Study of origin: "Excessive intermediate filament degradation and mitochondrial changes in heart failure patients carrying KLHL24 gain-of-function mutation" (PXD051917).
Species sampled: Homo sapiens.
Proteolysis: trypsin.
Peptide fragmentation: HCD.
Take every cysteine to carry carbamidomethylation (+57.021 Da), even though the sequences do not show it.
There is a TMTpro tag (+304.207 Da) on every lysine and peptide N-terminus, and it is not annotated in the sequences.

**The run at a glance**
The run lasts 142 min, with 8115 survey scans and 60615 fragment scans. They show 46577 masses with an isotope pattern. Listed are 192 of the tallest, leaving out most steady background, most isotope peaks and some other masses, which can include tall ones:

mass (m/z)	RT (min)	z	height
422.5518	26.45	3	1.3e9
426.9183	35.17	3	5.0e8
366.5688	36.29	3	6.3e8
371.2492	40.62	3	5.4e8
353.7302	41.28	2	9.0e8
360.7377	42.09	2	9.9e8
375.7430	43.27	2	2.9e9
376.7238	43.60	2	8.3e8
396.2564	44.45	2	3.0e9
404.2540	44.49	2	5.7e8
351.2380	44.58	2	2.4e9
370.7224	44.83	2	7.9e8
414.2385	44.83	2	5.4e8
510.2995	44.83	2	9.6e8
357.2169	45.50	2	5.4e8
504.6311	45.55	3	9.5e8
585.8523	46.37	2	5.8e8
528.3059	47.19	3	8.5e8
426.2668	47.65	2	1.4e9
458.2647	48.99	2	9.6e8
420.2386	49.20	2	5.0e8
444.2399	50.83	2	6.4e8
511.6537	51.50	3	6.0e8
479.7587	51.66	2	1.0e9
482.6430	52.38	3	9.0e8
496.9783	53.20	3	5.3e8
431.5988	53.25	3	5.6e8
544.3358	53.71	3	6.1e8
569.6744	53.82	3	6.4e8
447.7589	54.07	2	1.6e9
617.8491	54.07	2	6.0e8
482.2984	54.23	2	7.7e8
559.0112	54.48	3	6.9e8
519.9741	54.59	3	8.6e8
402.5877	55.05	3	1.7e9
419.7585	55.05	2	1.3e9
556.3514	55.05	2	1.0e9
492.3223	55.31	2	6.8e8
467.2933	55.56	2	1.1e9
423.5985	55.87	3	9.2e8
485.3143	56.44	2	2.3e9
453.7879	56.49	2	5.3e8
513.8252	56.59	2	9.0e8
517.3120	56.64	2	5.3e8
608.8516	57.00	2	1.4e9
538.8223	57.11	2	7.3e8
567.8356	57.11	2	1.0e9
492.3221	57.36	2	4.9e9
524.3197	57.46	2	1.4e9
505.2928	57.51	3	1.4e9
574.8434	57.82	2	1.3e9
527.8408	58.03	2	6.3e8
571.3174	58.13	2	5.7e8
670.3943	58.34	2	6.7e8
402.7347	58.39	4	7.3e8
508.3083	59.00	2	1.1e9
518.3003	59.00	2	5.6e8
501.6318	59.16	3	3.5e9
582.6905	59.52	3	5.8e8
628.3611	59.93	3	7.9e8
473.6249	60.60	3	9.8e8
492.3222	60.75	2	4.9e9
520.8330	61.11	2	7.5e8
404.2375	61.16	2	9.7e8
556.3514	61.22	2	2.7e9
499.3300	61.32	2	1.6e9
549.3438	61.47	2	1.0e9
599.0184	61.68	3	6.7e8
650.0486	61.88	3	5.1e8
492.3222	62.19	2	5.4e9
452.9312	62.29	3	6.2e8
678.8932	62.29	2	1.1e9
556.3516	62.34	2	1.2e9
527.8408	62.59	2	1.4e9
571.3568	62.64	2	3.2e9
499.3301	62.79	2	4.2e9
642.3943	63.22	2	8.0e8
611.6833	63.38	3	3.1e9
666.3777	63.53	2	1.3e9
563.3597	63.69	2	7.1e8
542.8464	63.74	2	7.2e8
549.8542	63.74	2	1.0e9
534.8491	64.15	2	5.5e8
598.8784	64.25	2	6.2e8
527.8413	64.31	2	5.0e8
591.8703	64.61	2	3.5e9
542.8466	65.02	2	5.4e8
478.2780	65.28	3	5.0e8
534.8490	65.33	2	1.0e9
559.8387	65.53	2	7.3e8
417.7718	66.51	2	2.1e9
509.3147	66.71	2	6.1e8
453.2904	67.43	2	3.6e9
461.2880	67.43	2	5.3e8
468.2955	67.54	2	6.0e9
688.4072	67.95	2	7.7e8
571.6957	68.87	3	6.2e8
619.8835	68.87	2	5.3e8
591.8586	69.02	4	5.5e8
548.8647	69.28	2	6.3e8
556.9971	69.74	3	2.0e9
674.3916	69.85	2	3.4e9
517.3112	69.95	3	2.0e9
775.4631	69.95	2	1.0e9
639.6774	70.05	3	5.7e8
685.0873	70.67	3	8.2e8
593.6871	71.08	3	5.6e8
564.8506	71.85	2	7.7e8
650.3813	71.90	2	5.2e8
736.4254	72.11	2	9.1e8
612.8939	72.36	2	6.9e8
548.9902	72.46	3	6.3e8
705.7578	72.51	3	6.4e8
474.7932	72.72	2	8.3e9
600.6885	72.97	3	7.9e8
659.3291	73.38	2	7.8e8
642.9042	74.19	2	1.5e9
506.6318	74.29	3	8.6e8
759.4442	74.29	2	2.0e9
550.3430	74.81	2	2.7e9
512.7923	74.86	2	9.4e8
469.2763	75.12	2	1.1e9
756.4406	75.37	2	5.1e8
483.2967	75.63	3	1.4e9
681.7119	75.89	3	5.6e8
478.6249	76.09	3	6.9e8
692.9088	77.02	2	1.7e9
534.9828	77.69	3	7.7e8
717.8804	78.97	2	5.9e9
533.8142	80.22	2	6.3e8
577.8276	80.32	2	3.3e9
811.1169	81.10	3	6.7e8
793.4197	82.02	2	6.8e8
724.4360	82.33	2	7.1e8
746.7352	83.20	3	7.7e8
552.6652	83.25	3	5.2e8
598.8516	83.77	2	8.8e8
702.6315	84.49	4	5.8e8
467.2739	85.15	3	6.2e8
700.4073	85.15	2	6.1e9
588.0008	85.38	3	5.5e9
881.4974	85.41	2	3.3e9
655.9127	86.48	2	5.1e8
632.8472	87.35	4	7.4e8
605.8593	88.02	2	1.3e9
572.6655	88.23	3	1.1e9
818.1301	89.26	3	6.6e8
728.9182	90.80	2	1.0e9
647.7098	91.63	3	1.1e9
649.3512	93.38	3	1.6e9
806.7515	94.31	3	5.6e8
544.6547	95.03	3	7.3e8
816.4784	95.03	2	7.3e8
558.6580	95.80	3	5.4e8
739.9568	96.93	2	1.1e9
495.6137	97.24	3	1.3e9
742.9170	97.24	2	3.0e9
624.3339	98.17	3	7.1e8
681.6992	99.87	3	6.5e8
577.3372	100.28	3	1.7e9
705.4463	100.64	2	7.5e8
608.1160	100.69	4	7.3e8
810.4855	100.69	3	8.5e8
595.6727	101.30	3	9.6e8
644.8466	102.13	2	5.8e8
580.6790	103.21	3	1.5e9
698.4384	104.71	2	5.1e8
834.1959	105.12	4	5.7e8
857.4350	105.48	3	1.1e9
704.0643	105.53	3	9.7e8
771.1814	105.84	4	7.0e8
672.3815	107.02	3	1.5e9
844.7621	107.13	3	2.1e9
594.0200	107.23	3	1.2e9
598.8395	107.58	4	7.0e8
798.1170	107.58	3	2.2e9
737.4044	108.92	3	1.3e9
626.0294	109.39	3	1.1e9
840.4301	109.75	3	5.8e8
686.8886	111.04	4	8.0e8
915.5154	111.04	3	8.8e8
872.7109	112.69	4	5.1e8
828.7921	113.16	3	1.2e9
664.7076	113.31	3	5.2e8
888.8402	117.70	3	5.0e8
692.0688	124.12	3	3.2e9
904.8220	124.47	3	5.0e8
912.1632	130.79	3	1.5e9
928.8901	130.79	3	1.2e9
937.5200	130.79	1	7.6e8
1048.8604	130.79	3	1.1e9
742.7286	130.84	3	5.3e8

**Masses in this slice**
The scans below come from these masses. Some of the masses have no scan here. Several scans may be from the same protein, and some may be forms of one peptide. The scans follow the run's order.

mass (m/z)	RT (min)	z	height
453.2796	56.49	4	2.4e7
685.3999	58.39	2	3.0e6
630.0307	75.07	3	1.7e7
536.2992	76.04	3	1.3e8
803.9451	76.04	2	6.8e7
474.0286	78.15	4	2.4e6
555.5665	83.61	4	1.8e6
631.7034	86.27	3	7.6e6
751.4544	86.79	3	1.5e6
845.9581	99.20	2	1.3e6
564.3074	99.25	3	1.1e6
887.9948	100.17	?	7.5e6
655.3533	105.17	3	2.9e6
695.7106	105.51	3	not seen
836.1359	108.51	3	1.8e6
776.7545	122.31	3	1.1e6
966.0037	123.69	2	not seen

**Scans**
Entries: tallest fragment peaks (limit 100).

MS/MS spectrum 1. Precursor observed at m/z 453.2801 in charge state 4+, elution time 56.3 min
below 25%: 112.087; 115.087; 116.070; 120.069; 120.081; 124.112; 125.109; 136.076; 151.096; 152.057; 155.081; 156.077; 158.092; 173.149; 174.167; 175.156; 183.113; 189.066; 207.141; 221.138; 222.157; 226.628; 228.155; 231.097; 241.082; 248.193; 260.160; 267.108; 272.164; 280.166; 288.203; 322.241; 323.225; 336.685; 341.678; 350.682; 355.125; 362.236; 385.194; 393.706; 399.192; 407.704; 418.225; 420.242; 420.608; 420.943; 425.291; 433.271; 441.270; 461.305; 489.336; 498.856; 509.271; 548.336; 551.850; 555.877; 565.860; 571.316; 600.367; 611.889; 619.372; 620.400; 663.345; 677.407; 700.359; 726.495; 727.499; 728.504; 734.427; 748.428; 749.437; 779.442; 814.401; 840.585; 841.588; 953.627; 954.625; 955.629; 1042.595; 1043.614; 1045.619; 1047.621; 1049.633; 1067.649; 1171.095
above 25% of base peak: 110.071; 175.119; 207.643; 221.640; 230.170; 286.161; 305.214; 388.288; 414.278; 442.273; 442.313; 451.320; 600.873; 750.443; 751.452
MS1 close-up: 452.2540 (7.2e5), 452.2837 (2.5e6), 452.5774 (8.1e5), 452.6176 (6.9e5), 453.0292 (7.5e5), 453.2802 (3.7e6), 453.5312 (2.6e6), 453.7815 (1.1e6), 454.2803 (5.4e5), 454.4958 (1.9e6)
Potential peptides:
1. HEENIKK (near certain, 99%)
Source protein: Protein GOLM2 (GOLM2, Q6P4E1)
Fragment matches: [(451.320, "y1"), (442.313, "y2²⁺"), (498.856, "y3²⁺"), (555.877, "y4²⁺"), (620.400, "y5²⁺"), (442.273, "b1"), (221.640, "b1²⁺"), (571.316, "b2"), (286.161, "b2²⁺"), (700.359, "b3"), (350.682, "b3²⁺"), (814.401, "b4"), (407.704, "b4²⁺"), (611.889, "y5-NH3²⁺"), (341.678, "b3-H2O²⁺"), (399.192, "b4-NH3²⁺"), (414.278, "a1"), (110.071, "immonium H"), (305.214, "tag ion")]

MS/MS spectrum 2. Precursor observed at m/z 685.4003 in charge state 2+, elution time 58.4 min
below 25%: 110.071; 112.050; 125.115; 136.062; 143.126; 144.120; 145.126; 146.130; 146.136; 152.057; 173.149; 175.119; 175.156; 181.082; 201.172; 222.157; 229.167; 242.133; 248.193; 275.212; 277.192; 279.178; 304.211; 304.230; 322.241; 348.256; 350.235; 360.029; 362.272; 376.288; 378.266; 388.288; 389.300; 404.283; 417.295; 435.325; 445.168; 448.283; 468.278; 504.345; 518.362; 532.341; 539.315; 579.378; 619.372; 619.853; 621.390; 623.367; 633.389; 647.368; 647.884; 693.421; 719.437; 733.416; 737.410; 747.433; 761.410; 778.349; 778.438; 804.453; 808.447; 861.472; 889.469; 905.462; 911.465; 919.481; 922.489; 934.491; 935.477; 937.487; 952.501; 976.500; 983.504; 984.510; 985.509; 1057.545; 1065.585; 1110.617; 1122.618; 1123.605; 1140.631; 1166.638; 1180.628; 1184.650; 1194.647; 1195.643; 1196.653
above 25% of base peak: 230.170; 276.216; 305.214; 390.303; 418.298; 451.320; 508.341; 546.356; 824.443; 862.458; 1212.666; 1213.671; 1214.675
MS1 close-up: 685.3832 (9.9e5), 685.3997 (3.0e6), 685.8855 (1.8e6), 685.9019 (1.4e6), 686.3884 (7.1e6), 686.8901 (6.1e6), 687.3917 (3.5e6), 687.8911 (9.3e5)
Potential peptides:
1. IQSNDGK (near certain, 99%)
Source protein: Protein GOLM2 (GOLM2, Q6P4E1)
Fragment matches: [(451.320, "y1"), (508.341, "y2"), (623.367, "y3"), (737.410, "y4"), (824.443, "y5"), (952.501, "y6"), (418.298, "b1"), (546.356, "b2"), (633.389, "b3"), (747.433, "b4"), (862.458, "b5"), (919.481, "b6"), (934.491, "y6-H2O"), (935.477, "y6-NH3"), (390.303, "a1"), (518.362, "a2"), (719.437, "a4"), (445.168, "internal QSND"), (305.214, "tag ion")]

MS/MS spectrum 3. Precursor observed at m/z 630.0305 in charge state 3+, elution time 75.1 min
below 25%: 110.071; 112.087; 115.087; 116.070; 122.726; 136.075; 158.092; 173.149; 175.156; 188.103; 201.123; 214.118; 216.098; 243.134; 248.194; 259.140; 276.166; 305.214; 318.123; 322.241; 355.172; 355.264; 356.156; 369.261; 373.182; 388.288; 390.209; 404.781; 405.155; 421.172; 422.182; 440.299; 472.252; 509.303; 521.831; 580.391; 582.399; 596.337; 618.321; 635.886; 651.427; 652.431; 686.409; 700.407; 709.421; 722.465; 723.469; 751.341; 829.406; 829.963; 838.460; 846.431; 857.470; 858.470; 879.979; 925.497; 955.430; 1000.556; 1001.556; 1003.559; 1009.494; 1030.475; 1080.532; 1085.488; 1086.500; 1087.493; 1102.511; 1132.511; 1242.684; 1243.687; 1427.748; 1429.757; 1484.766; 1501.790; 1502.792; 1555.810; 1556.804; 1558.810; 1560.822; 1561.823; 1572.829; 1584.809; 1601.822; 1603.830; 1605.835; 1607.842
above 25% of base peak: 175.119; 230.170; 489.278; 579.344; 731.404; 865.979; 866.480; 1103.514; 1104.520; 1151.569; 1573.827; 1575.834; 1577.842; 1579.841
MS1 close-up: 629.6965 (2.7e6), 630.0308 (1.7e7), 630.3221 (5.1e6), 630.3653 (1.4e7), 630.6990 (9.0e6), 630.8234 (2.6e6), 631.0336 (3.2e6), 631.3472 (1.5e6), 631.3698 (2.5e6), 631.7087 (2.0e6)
Potential peptides:
1. KAAYDIEVNTR (near certain, 99%)
Source protein: Flotillin-1 (FLOT1, O75955)
Fragment matches: [(175.119, "y1"), (276.166, "y2"), (390.209, "y3"), (489.278, "y4"), (618.321, "y5"), (731.404, "y6"), (846.431, "y7"), (1009.494, "y8"), (1080.532, "y9"), (1151.569, "y10"), (369.261, "b1²⁺"), (404.781, "b2²⁺"), (440.299, "b3²⁺"), (521.831, "b4²⁺"), (579.344, "b5²⁺"), (635.886, "b6²⁺"), (700.407, "b7²⁺"), (158.092, "y1-NH3"), (259.140, "y2-NH3"), (373.182, "y3-NH3"), (472.252, "y4-NH3"), (829.406, "y7-NH3"), (421.172, "internal AAYD"), (112.087, "immonium R-NH3"), (136.075, "immonium Y"), (305.214, "tag ion")]

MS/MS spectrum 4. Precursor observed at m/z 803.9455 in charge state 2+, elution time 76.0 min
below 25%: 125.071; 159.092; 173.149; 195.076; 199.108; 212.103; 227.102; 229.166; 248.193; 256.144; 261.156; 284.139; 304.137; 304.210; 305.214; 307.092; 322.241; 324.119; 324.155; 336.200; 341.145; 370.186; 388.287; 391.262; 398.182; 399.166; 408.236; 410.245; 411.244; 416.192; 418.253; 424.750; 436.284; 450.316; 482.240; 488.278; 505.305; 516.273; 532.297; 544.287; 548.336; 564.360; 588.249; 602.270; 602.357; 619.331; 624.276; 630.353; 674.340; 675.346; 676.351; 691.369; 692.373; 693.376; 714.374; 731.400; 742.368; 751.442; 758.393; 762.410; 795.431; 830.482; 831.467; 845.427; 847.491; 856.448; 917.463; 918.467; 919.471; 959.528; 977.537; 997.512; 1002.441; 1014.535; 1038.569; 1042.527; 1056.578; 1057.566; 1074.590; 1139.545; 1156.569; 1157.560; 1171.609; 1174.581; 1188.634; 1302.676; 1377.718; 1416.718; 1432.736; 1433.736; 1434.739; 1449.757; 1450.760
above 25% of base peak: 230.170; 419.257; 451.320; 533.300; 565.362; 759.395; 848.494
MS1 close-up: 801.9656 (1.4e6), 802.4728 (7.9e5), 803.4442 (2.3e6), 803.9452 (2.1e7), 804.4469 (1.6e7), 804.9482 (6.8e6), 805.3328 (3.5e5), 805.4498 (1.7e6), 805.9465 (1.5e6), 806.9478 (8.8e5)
Potential peptides:
1. NNPEPWNK (near certain, 99%)
Source protein: Cytochrome c oxidase subunit NDUFA4 (NDUFA4, O00483)
Fragment matches: [(451.320, "y1"), (565.362, "y2"), (751.442, "y3"), (848.494, "y4"), (424.750, "y4²⁺"), (977.537, "y5"), (1074.590, "y6"), (1188.634, "y7"), (419.257, "b1"), (533.300, "b2"), (630.353, "b3"), (759.395, "b4"), (856.448, "b5"), (1042.527, "b6"), (1156.569, "b7"), (548.336, "y2-NH3"), (830.482, "y4-H2O"), (831.467, "y4-NH3"), (959.528, "y5-H2O"), (1056.578, "y6-H2O"), (1057.566, "y6-NH3"), (1171.609, "y7-NH3"), (516.273, "b2-NH3"), (742.368, "b4-NH3"), (1139.545, "b7-NH3"), (391.262, "a1"), (505.305, "a2"), (602.357, "a3"), (731.400, "a4"), (1014.535, "a6"), (795.431, "p-NH3²⁺"), (199.108, "internal PE-CO"), (212.103, "internal NP"), (227.102, "internal PE"), (256.144, "internal PW-CO"), (284.139, "internal PW"), (324.155, "internal PEP"), (341.145, "internal NPE"), (398.182, "internal PWN"), (624.276, "internal PEPWN"), (159.092, "immonium W"), (305.214, "tag ion")]

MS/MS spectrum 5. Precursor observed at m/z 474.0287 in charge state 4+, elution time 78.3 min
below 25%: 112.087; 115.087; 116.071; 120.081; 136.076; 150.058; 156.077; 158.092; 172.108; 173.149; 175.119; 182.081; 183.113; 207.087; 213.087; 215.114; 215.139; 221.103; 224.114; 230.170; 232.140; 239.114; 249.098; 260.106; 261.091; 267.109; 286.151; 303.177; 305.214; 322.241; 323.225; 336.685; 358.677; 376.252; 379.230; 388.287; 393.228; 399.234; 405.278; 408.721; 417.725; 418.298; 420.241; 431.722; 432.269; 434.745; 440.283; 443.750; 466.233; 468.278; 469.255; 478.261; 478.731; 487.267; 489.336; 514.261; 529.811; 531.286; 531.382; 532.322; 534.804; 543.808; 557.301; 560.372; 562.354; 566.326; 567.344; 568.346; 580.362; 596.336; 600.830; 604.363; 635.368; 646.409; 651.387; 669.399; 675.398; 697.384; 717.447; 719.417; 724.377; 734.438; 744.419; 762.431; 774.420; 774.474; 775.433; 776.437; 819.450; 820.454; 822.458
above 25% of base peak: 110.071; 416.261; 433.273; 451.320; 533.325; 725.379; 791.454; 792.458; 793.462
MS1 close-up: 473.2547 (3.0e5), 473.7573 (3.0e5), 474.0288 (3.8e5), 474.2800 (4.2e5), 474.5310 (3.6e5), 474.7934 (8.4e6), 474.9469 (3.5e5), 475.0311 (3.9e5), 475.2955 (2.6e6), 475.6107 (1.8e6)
Potential peptides:
1. HETLTSLNLEK (near certain, 99%)
Source protein: Protein FAM162A (FAM162A, Q96A26)
Fragment matches: [(451.320, "y1"), (580.362, "y2"), (336.685, "b3²⁺"), (393.228, "b4²⁺"), (443.750, "b5²⁺"), (487.267, "b6²⁺"), (543.808, "b7²⁺"), (600.830, "b8²⁺"), (562.354, "y2-H2O"), (434.745, "b5-H2O²⁺"), (478.261, "b6-H2O²⁺"), (534.804, "b7-H2O²⁺"), (110.071, "immonium H"), (305.214, "tag ion")]

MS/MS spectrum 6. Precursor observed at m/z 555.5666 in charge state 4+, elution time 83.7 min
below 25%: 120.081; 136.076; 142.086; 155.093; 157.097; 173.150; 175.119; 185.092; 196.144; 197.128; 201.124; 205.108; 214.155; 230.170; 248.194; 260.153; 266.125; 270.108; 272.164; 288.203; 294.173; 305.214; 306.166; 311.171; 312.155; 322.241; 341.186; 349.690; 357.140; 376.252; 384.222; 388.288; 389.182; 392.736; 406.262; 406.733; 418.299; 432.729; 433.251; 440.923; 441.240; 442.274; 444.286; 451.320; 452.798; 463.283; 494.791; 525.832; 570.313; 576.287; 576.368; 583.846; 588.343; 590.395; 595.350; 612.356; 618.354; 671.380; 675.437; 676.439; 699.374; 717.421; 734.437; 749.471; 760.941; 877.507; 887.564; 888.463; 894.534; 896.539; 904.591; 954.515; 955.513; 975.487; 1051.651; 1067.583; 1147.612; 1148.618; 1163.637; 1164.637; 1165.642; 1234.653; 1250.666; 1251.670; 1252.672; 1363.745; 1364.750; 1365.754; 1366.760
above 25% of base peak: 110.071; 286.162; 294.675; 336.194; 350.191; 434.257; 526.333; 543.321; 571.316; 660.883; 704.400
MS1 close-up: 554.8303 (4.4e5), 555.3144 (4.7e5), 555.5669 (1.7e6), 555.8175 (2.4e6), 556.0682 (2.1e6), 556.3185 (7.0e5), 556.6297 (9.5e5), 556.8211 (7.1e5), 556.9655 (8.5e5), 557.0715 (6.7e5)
Potential peptides:
1. EHQISPGDFPSLRK (near certain, 99%)
Source protein: EH domain-containing protein 1 (EHD1, Q9H4M9)
Fragment matches: [(451.320, "y1"), (904.591, "y5"), (452.798, "y5²⁺"), (1051.651, "y6"), (526.333, "y6²⁺"), (583.846, "y7²⁺"), (612.356, "y8²⁺"), (660.883, "y9²⁺"), (440.923, "y9³⁺"), (704.400, "y10²⁺"), (760.941, "y11²⁺"), (434.257, "b1"), (571.316, "b2"), (286.162, "b2²⁺"), (699.374, "b3"), (350.191, "b3²⁺"), (406.733, "b4²⁺"), (590.395, "y2-NH3"), (887.564, "y5-NH3"), (444.286, "y5-NH3²⁺"), (341.186, "b3-H2O²⁺"), (441.240, "b5-H2O²⁺"), (576.287, "b8-NH3²⁺"), (406.262, "a1"), (543.321, "a2"), (671.380, "a3"), (157.097, "internal SP-CO"), (185.092, "internal SP"), (201.124, "internal IS"), (266.125, "internal HQ"), (270.108, "internal PGD"), (357.140, "internal SPGD"), (110.071, "immonium H"), (120.081, "immonium F"), (305.214, "tag ion")]

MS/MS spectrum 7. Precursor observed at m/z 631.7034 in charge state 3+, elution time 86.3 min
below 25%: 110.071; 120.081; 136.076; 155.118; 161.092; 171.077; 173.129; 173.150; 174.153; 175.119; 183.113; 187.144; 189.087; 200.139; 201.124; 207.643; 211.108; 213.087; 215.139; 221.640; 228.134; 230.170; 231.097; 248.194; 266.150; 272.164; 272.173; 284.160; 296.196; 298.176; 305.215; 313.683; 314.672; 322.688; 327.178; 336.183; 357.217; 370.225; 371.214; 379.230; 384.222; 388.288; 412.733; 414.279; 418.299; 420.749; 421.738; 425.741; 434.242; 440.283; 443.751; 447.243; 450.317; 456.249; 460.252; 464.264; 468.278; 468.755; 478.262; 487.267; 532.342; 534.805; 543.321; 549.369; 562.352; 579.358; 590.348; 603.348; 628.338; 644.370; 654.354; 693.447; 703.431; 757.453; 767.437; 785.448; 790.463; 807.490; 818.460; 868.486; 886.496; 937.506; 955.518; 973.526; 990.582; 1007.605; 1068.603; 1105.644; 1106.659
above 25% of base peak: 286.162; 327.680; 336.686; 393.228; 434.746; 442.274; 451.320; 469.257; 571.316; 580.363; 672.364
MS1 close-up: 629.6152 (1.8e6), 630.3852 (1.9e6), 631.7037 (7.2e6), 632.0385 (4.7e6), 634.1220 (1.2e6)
The same neutral mass as scan 5, in a different charge state, but 8 min later. The peaks in common include scan 5's b3²⁺, b4²⁺, b5²⁺, b6²⁺, y1 and y2.
Potential peptides:
1. HETLTSLNLEK (near certain, 99%)
Source protein: Protein FAM162A (FAM162A, Q96A26)
Fragment matches: [(451.320, "y1"), (580.363, "y2"), (693.447, "y3"), (807.490, "y4"), (1007.605, "y6"), (442.274, "b1"), (221.640, "b1²⁺"), (571.316, "b2"), (286.162, "b2²⁺"), (672.364, "b3"), (336.686, "b3²⁺"), (785.448, "b4"), (393.228, "b4²⁺"), (886.496, "b5"), (443.751, "b5²⁺"), (973.526, "b6"), (487.267, "b6²⁺"), (562.352, "y2-H2O"), (790.463, "y4-NH3"), (990.582, "y6-NH3"), (654.354, "b3-H2O"), (327.680, "b3-H2O²⁺"), (767.437, "b4-H2O"), (384.222, "b4-H2O²⁺"), (868.486, "b5-H2O"), (434.746, "b5-H2O²⁺"), (955.518, "b6-H2O"), (478.262, "b6-H2O²⁺"), (1068.603, "b7-H2O"), (534.805, "b7-H2O²⁺"), (414.279, "a1"), (543.321, "a2"), (644.370, "a3"), (757.453, "a4"), (161.092, "internal TS-CO"), (171.077, "internal TS-H2O"), (173.129, "internal SL-CO"), (183.113, "internal SL-H2O"), (187.144, "internal TL-CO"), (189.087, "internal TS"), (200.139, "internal LN-CO"), (201.124, "internal SL"), (213.087, "internal ET-H2O"), (215.139, "internal TL"), (228.134, "internal LN"), (231.097, "internal ET"), (110.071, "immonium H"), (305.215, "tag ion")]

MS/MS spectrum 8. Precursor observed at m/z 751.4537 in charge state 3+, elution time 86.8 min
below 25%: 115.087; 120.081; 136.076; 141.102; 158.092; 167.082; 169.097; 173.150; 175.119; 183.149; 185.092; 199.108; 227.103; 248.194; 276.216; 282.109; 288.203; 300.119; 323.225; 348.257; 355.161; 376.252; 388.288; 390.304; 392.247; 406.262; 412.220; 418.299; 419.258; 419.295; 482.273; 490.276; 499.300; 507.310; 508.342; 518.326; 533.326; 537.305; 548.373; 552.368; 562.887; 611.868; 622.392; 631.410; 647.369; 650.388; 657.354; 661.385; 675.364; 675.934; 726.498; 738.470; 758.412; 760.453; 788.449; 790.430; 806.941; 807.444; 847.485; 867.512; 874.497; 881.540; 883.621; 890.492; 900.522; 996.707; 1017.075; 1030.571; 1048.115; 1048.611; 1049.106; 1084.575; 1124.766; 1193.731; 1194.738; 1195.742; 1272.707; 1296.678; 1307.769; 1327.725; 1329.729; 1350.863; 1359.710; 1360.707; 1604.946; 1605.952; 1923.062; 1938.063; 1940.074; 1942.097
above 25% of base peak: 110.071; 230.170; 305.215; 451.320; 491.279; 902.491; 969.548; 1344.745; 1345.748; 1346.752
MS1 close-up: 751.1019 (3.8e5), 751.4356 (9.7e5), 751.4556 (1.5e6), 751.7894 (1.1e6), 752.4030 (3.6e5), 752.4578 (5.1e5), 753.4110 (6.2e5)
Potential peptides:
1. ADPSLNPEQLKK (near certain, 99%)
Source protein: Protein kinase C and casein kinase substrate in neurons protein 2 (PACSIN2, Q9UNF0)
Fragment matches: [(451.320, "y1"), (883.621, "y2"), (996.707, "y3"), (1124.766, "y4"), (562.887, "y4²⁺"), (1350.863, "y6"), (675.934, "y6²⁺"), (881.540, "y10²⁺"), (376.252, "b1"), (491.279, "b2"), (675.364, "b4"), (788.449, "b5"), (902.491, "b6"), (657.354, "b4-H2O"), (348.257, "a1"), (647.369, "a4"), (760.453, "a5"), (874.497, "a6"), (282.109, "internal DPS-H2O"), (300.119, "internal DPS"), (355.161, "internal PEQ"), (412.220, "internal PSLN"), (305.215, "tag ion")]

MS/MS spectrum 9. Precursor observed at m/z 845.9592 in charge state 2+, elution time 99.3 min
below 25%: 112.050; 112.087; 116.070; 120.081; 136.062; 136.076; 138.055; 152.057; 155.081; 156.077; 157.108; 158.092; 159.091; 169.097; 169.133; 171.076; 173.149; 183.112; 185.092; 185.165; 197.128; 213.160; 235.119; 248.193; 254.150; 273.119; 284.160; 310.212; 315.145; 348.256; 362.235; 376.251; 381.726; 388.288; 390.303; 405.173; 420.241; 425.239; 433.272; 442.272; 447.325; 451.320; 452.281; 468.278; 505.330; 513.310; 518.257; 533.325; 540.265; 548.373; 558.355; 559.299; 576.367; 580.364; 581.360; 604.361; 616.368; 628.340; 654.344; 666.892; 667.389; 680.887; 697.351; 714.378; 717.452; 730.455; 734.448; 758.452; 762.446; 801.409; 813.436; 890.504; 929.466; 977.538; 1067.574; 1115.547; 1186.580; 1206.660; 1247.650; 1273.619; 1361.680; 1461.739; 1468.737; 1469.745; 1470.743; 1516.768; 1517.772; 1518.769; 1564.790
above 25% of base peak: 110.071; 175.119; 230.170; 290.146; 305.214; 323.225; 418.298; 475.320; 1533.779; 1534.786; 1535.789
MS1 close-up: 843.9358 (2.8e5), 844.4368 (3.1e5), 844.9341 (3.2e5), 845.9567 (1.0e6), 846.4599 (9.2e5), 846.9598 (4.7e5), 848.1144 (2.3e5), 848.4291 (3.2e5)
Potential peptides:
1. ISAWQSPVLDDR (near certain, 99%)
Source protein: Non-lysosomal glucosylceramidase (GBA2, Q9HCG7)
Fragment matches: [(175.119, "y1"), (290.146, "y2"), (405.173, "y3"), (518.257, "y4"), (714.378, "y6"), (801.409, "y7"), (929.466, "y8"), (1115.547, "y9"), (1186.580, "y10"), (1273.619, "y11"), (418.298, "b1"), (505.330, "b2"), (576.367, "b3"), (762.446, "b4"), (890.504, "b5"), (977.538, "b6"), (157.108, "y1-H2O"), (158.092, "y1-NH3"), (273.119, "y2-NH3"), (697.351, "y6-NH3"), (558.355, "b3-H2O"), (390.303, "a1"), (548.373, "a3"), (734.448, "a4"), (284.160, "internal SPV"), (310.212, "internal PVL"), (425.239, "internal PVLD"), (540.265, "internal PVLDD"), (112.087, "immonium R-NH3"), (159.091, "immonium W"), (305.214, "tag ion")]

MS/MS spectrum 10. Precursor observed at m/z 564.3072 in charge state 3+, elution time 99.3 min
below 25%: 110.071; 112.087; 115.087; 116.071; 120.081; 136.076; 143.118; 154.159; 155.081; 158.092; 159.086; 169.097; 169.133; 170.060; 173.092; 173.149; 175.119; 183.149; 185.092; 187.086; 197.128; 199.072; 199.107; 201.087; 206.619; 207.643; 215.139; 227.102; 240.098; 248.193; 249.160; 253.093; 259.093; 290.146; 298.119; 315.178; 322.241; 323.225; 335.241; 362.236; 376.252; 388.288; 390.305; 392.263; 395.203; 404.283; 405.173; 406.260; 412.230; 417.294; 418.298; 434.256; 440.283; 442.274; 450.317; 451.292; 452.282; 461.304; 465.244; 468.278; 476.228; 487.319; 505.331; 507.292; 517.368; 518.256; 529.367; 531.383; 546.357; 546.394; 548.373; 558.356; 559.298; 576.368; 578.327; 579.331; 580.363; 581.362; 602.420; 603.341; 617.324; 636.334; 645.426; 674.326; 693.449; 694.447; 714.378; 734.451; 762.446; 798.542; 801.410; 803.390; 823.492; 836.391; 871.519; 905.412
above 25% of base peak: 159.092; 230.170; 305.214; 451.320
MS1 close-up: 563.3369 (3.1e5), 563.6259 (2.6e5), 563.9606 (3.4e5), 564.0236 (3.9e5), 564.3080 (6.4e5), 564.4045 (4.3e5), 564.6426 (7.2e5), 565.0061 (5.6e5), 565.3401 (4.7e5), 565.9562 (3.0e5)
The same neutral mass as scan 9, in a different charge state and at about the same time. Shared peaks include that scan's b3, b4, y1, y2, y3, y4, y6 and y7.
Potential peptides:
1. ISAWQSPVLDDR (near certain, 99%)
Source protein: Non-lysosomal glucosylceramidase (GBA2, Q9HCG7)
Fragment matches: [(175.119, "y1"), (290.146, "y2"), (405.173, "y3"), (518.256, "y4"), (617.324, "y5"), (714.378, "y6"), (801.410, "y7"), (418.298, "b1"), (505.331, "b2"), (576.368, "b3"), (762.446, "b4"), (158.092, "y1-NH3"), (487.319, "b2-H2O"), (558.356, "b3-H2O"), (390.305, "a1"), (548.373, "a3"), (734.451, "a4"), (112.087, "immonium R-NH3"), (159.092, "immonium W"), (305.214, "tag ion")]

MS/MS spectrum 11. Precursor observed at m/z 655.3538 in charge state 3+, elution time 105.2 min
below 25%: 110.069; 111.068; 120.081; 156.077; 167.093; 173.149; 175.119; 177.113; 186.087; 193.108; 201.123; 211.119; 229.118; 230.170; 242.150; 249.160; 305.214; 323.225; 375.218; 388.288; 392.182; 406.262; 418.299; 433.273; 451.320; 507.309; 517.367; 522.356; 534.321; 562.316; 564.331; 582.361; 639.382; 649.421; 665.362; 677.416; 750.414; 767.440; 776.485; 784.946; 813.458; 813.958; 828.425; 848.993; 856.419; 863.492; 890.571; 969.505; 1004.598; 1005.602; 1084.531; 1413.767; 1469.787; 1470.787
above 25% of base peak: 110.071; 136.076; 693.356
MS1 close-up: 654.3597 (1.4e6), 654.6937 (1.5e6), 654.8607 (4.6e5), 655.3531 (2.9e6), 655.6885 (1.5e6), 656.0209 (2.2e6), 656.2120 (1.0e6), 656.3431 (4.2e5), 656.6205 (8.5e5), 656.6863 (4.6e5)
Potential peptides:
1. QEMYIDLQGMK (near certain, 99%)
Source protein: Left-right determination factor 1 (LEFTY1, O75610) (or a close relative)
Fragment matches: [(451.320, "y1"), (582.361, "y2"), (639.382, "y3"), (767.440, "y4"), (433.273, "b1"), (562.316, "b2"), (693.356, "b3"), (856.419, "b4"), (969.505, "b5"), (1084.531, "b6"), (750.414, "y4-NH3"), (863.492, "y5-NH3"), (534.321, "a2"), (665.362, "a3"), (828.425, "a4"), (392.182, "internal YID"), (136.076, "immonium Y"), (305.214, "tag ion")]

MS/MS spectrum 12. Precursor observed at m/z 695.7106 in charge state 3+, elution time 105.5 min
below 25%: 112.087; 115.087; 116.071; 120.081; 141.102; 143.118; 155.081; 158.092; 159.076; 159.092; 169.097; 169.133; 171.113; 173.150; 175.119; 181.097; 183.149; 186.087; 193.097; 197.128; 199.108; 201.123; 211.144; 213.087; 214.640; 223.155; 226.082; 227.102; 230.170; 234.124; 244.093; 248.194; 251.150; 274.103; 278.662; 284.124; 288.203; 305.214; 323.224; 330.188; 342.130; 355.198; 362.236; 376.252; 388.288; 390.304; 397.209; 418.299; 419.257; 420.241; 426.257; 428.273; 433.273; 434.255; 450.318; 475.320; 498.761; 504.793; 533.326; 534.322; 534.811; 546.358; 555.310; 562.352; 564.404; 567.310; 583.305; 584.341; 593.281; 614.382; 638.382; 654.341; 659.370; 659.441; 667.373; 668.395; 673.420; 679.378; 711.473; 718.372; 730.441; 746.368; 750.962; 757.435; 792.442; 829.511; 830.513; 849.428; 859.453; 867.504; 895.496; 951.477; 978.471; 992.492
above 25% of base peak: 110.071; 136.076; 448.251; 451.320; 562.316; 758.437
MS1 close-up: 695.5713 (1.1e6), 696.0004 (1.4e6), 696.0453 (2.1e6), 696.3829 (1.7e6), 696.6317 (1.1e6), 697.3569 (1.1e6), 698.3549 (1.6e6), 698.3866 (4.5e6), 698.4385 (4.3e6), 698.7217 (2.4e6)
Potential peptides:
1. DYYLTGDQNFLK (near certain, 99%)
Source protein: Non-lysosomal glucosylceramidase (GBA2, Q9HCG7)
Fragment matches: [(451.320, "y1"), (564.404, "y2"), (711.473, "y3"), (420.241, "b1"), (583.305, "b2"), (746.368, "b3"), (859.453, "b4"), (555.310, "a2"), (718.372, "a3"), (274.103, "internal TGD"), (120.081, "immonium F"), (136.076, "immonium Y"), (305.214, "tag ion")]

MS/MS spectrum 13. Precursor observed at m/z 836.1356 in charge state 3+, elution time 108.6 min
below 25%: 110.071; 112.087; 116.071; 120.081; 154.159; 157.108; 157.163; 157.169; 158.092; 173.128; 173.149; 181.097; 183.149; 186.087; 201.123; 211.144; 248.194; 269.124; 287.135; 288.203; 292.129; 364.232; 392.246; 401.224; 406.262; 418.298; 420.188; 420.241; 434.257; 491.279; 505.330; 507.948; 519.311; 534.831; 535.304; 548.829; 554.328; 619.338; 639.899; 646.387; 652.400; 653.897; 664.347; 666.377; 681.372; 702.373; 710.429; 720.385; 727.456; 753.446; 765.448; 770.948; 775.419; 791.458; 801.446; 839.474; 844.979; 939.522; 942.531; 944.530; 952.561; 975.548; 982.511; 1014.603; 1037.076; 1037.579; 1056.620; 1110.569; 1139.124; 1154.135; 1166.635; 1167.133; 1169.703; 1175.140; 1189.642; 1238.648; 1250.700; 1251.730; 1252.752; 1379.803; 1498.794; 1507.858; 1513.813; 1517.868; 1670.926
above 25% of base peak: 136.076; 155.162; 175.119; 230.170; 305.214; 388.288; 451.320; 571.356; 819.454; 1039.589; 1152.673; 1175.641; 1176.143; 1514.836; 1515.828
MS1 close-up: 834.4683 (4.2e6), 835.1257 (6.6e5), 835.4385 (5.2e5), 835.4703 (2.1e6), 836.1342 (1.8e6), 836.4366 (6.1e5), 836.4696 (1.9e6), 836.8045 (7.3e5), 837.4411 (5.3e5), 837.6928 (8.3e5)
Potential peptides:
1. EGQTVYQQVLSLERPSVLR (near certain, 99%)
Source protein: Non-lysosomal glucosylceramidase (GBA2, Q9HCG7)
Fragment matches: [(175.119, "y1"), (288.203, "y2"), (571.356, "y5"), (727.456, "y6"), (364.232, "y6²⁺"), (1056.620, "y9"), (1169.703, "y10"), (944.530, "y16²⁺"), (1037.076, "y18²⁺"), (434.257, "b1"), (491.279, "b2"), (619.338, "b3"), (720.385, "b4"), (819.454, "b5"), (982.511, "b6"), (1110.569, "b7"), (1166.635, "b18²⁺"), (157.108, "y1-H2O"), (158.092, "y1-NH3"), (554.328, "y5-NH3"), (710.429, "y6-NH3"), (839.474, "y7-NH3"), (420.241, "y7-NH3²⁺"), (952.561, "y8-NH3"), (1039.589, "y9-NH3"), (1152.673, "y10-NH3"), (1379.803, "y12-NH3"), (1507.858, "y13-NH3"), (1670.926, "y14-NH3"), (702.373, "b4-H2O"), (801.446, "b5-H2O"), (406.262, "a1"), (791.458, "a5"), (269.124, "internal GQT-H2O"), (287.135, "internal GQT"), (420.188, "internal YQQ"), (112.087, "immonium R-NH3"), (136.076, "immonium Y"), (305.214, "tag ion"), (1037.579, "y18²⁺ M+1"), (1167.133, "b18²⁺ M+1")]

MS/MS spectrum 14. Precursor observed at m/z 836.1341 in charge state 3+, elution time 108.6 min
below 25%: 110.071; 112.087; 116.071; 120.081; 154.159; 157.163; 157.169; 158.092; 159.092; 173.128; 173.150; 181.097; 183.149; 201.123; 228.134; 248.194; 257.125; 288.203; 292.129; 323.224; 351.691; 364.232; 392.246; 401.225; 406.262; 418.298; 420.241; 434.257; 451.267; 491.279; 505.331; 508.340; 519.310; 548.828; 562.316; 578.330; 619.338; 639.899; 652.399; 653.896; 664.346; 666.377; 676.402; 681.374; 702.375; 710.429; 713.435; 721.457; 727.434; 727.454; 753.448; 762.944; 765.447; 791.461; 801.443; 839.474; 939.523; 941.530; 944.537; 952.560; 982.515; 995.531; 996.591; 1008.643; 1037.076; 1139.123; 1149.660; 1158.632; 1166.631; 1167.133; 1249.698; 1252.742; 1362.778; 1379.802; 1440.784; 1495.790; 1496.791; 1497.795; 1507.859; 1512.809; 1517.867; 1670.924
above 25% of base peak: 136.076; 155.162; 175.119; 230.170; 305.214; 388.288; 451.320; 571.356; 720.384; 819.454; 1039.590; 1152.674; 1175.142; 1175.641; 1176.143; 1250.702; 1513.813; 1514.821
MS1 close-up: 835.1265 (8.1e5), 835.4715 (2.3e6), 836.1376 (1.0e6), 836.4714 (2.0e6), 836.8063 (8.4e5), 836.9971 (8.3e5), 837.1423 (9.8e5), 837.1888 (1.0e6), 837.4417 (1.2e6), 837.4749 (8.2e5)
The same precursor as scan 13 and at about the same time. Recurring here: scan 13's b6, y1, y2, y5, y6, y6²⁺, y16²⁺ and y18²⁺.
Potential peptides:
1. EGQTVYQQVLSLERPSVLR (near certain, 99%)
Source protein: Non-lysosomal glucosylceramidase (GBA2, Q9HCG7)
Fragment matches: [(175.119, "y1"), (288.203, "y2"), (571.356, "y5"), (727.454, "y6"), (364.232, "y6²⁺"), (762.944, "y13²⁺"), (944.537, "y16²⁺"), (1037.076, "y18²⁺"), (434.257, "b1"), (491.279, "b2"), (619.338, "b3"), (720.384, "b4"), (819.454, "b5"), (982.515, "b6"), (158.092, "y1-NH3"), (710.429, "y6-NH3"), (839.474, "y7-NH3"), (420.241, "y7-NH3²⁺"), (952.560, "y8-NH3"), (1039.590, "y9-NH3"), (1152.674, "y10-NH3"), (1379.802, "y12-NH3"), (1507.859, "y13-NH3"), (1670.924, "y14-NH3"), (702.375, "b4-H2O"), (801.443, "b5-H2O"), (406.262, "a1"), (791.461, "a5"), (112.087, "immonium R-NH3"), (136.076, "immonium Y"), (305.214, "tag ion")]

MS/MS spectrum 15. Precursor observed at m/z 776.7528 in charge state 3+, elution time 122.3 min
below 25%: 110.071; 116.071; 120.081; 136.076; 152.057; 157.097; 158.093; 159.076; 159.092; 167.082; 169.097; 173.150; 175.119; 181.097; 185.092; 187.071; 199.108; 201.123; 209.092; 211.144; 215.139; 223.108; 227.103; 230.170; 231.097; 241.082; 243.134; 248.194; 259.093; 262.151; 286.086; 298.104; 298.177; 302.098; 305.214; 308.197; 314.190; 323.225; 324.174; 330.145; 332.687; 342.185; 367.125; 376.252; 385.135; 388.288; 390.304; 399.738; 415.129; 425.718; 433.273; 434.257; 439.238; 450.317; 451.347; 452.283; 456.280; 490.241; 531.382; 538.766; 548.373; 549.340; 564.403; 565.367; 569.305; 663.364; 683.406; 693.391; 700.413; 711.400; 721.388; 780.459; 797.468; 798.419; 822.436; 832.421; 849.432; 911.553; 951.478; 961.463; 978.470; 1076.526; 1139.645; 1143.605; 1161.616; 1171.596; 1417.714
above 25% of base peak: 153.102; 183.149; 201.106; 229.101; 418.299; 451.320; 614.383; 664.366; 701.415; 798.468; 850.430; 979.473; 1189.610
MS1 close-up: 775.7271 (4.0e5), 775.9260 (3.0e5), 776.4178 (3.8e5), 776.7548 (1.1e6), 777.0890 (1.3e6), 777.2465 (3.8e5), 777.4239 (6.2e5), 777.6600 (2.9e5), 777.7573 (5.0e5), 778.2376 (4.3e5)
Potential peptides:
1. LMDGEEPLPMLPSYK (near certain, 99%)
Source protein: DNA topoisomerase 2-alpha (TOP2A, P11388)
Fragment matches: [(451.320, "y1"), (614.383, "y2"), (701.415, "y3"), (798.468, "y4"), (399.738, "y4²⁺"), (911.553, "y5"), (456.280, "y5²⁺"), (1139.645, "y7"), (418.299, "b1"), (549.340, "b2"), (664.366, "b3"), (721.388, "b4"), (850.430, "b5"), (979.473, "b6"), (1076.526, "b7"), (1189.610, "b8"), (1417.714, "b10"), (683.406, "y3-H2O"), (780.459, "y4-H2O"), (832.421, "b5-H2O"), (961.463, "b6-H2O"), (1171.596, "b8-H2O"), (390.304, "a1"), (693.391, "a4"), (822.436, "a5"), (951.478, "a6"), (1161.616, "a8"), (157.097, "internal PS-CO"), (159.076, "internal GE-CO"), (167.082, "internal PS-H2O"), (183.149, "internal PL-CO"), (185.092, "internal PS"), (187.071, "internal GE"), (199.108, "internal EP-CO"), (201.106, "internal PM-CO"), (209.092, "internal EP-H2O"), (211.144, "internal PL"), (227.103, "internal EP"), (229.101, "internal PM"), (231.097, "internal EE-CO"), (241.082, "internal EE-H2O"), (259.093, "internal EE"), (298.177, "internal LPS"), (302.098, "internal DGE"), (308.197, "internal PLP"), (342.185, "internal LPM"), (439.238, "internal PLPM"), (136.076, "immonium Y"), (305.214, "tag ion")]

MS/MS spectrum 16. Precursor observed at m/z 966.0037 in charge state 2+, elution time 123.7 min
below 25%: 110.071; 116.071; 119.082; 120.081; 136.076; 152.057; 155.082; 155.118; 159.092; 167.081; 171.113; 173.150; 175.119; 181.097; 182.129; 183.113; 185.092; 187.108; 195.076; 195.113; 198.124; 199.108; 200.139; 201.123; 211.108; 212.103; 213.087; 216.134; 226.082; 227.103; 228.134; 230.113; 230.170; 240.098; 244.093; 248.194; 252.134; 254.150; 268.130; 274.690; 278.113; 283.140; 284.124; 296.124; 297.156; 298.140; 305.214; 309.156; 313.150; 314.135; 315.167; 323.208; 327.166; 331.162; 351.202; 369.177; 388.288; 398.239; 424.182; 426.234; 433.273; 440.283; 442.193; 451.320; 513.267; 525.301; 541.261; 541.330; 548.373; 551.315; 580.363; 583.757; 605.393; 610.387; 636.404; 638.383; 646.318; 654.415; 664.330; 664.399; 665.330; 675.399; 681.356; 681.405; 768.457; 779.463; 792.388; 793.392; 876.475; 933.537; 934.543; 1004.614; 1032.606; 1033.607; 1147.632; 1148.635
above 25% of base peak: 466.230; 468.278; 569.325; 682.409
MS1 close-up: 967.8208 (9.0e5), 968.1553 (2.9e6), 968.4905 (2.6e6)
Potential peptides: none found

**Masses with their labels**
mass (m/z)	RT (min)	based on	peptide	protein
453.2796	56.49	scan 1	HEENIKK	GOLM2
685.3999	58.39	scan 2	IQSNDGK	GOLM2
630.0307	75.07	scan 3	KAAYDIEVNTR	FLOT1
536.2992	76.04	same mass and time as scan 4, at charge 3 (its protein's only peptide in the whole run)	NNPEPWNK	NDUFA4 (rests on one peptide)
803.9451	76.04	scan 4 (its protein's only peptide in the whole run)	NNPEPWNK	NDUFA4 (rests on one peptide)
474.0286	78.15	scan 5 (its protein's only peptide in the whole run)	HETLTSLNLEK	FAM162A (rests on one peptide)
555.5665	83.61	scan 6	EHQISPGDFPSLRK	EHD1
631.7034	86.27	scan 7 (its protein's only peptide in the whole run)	HETLTSLNLEK	FAM162A (rests on one peptide)
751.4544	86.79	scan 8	ADPSLNPEQLKK	PACSIN2
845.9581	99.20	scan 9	ISAWQSPVLDDR	GBA2
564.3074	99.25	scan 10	ISAWQSPVLDDR	GBA2
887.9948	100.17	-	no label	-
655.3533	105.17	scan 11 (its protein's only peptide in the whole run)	QEMYIDLQGMK	LEFTY1 (or a close relative) (rests on one peptide)
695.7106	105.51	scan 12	DYYLTGDQNFLK	GBA2
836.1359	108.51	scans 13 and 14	EGQTVYQQVLSLERPSVLR	GBA2
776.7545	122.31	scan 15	LMDGEEPLPMLPSYK	TOP2A
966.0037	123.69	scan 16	no label	-

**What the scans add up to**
- Scans 1 and 2: 2 peptides of Protein GOLM2 (GOLM2, Q6P4E1). These scans cover residues 176-182 and 198-204 of its 436 residues.
- Scans 9, 10, 12, 13 and 14: 3 peptides of Non-lysosomal glucosylceramidase (GBA2, Q9HCG7). These scans cover residues 197-215, 459-470 and 631-642 of its 927 residues.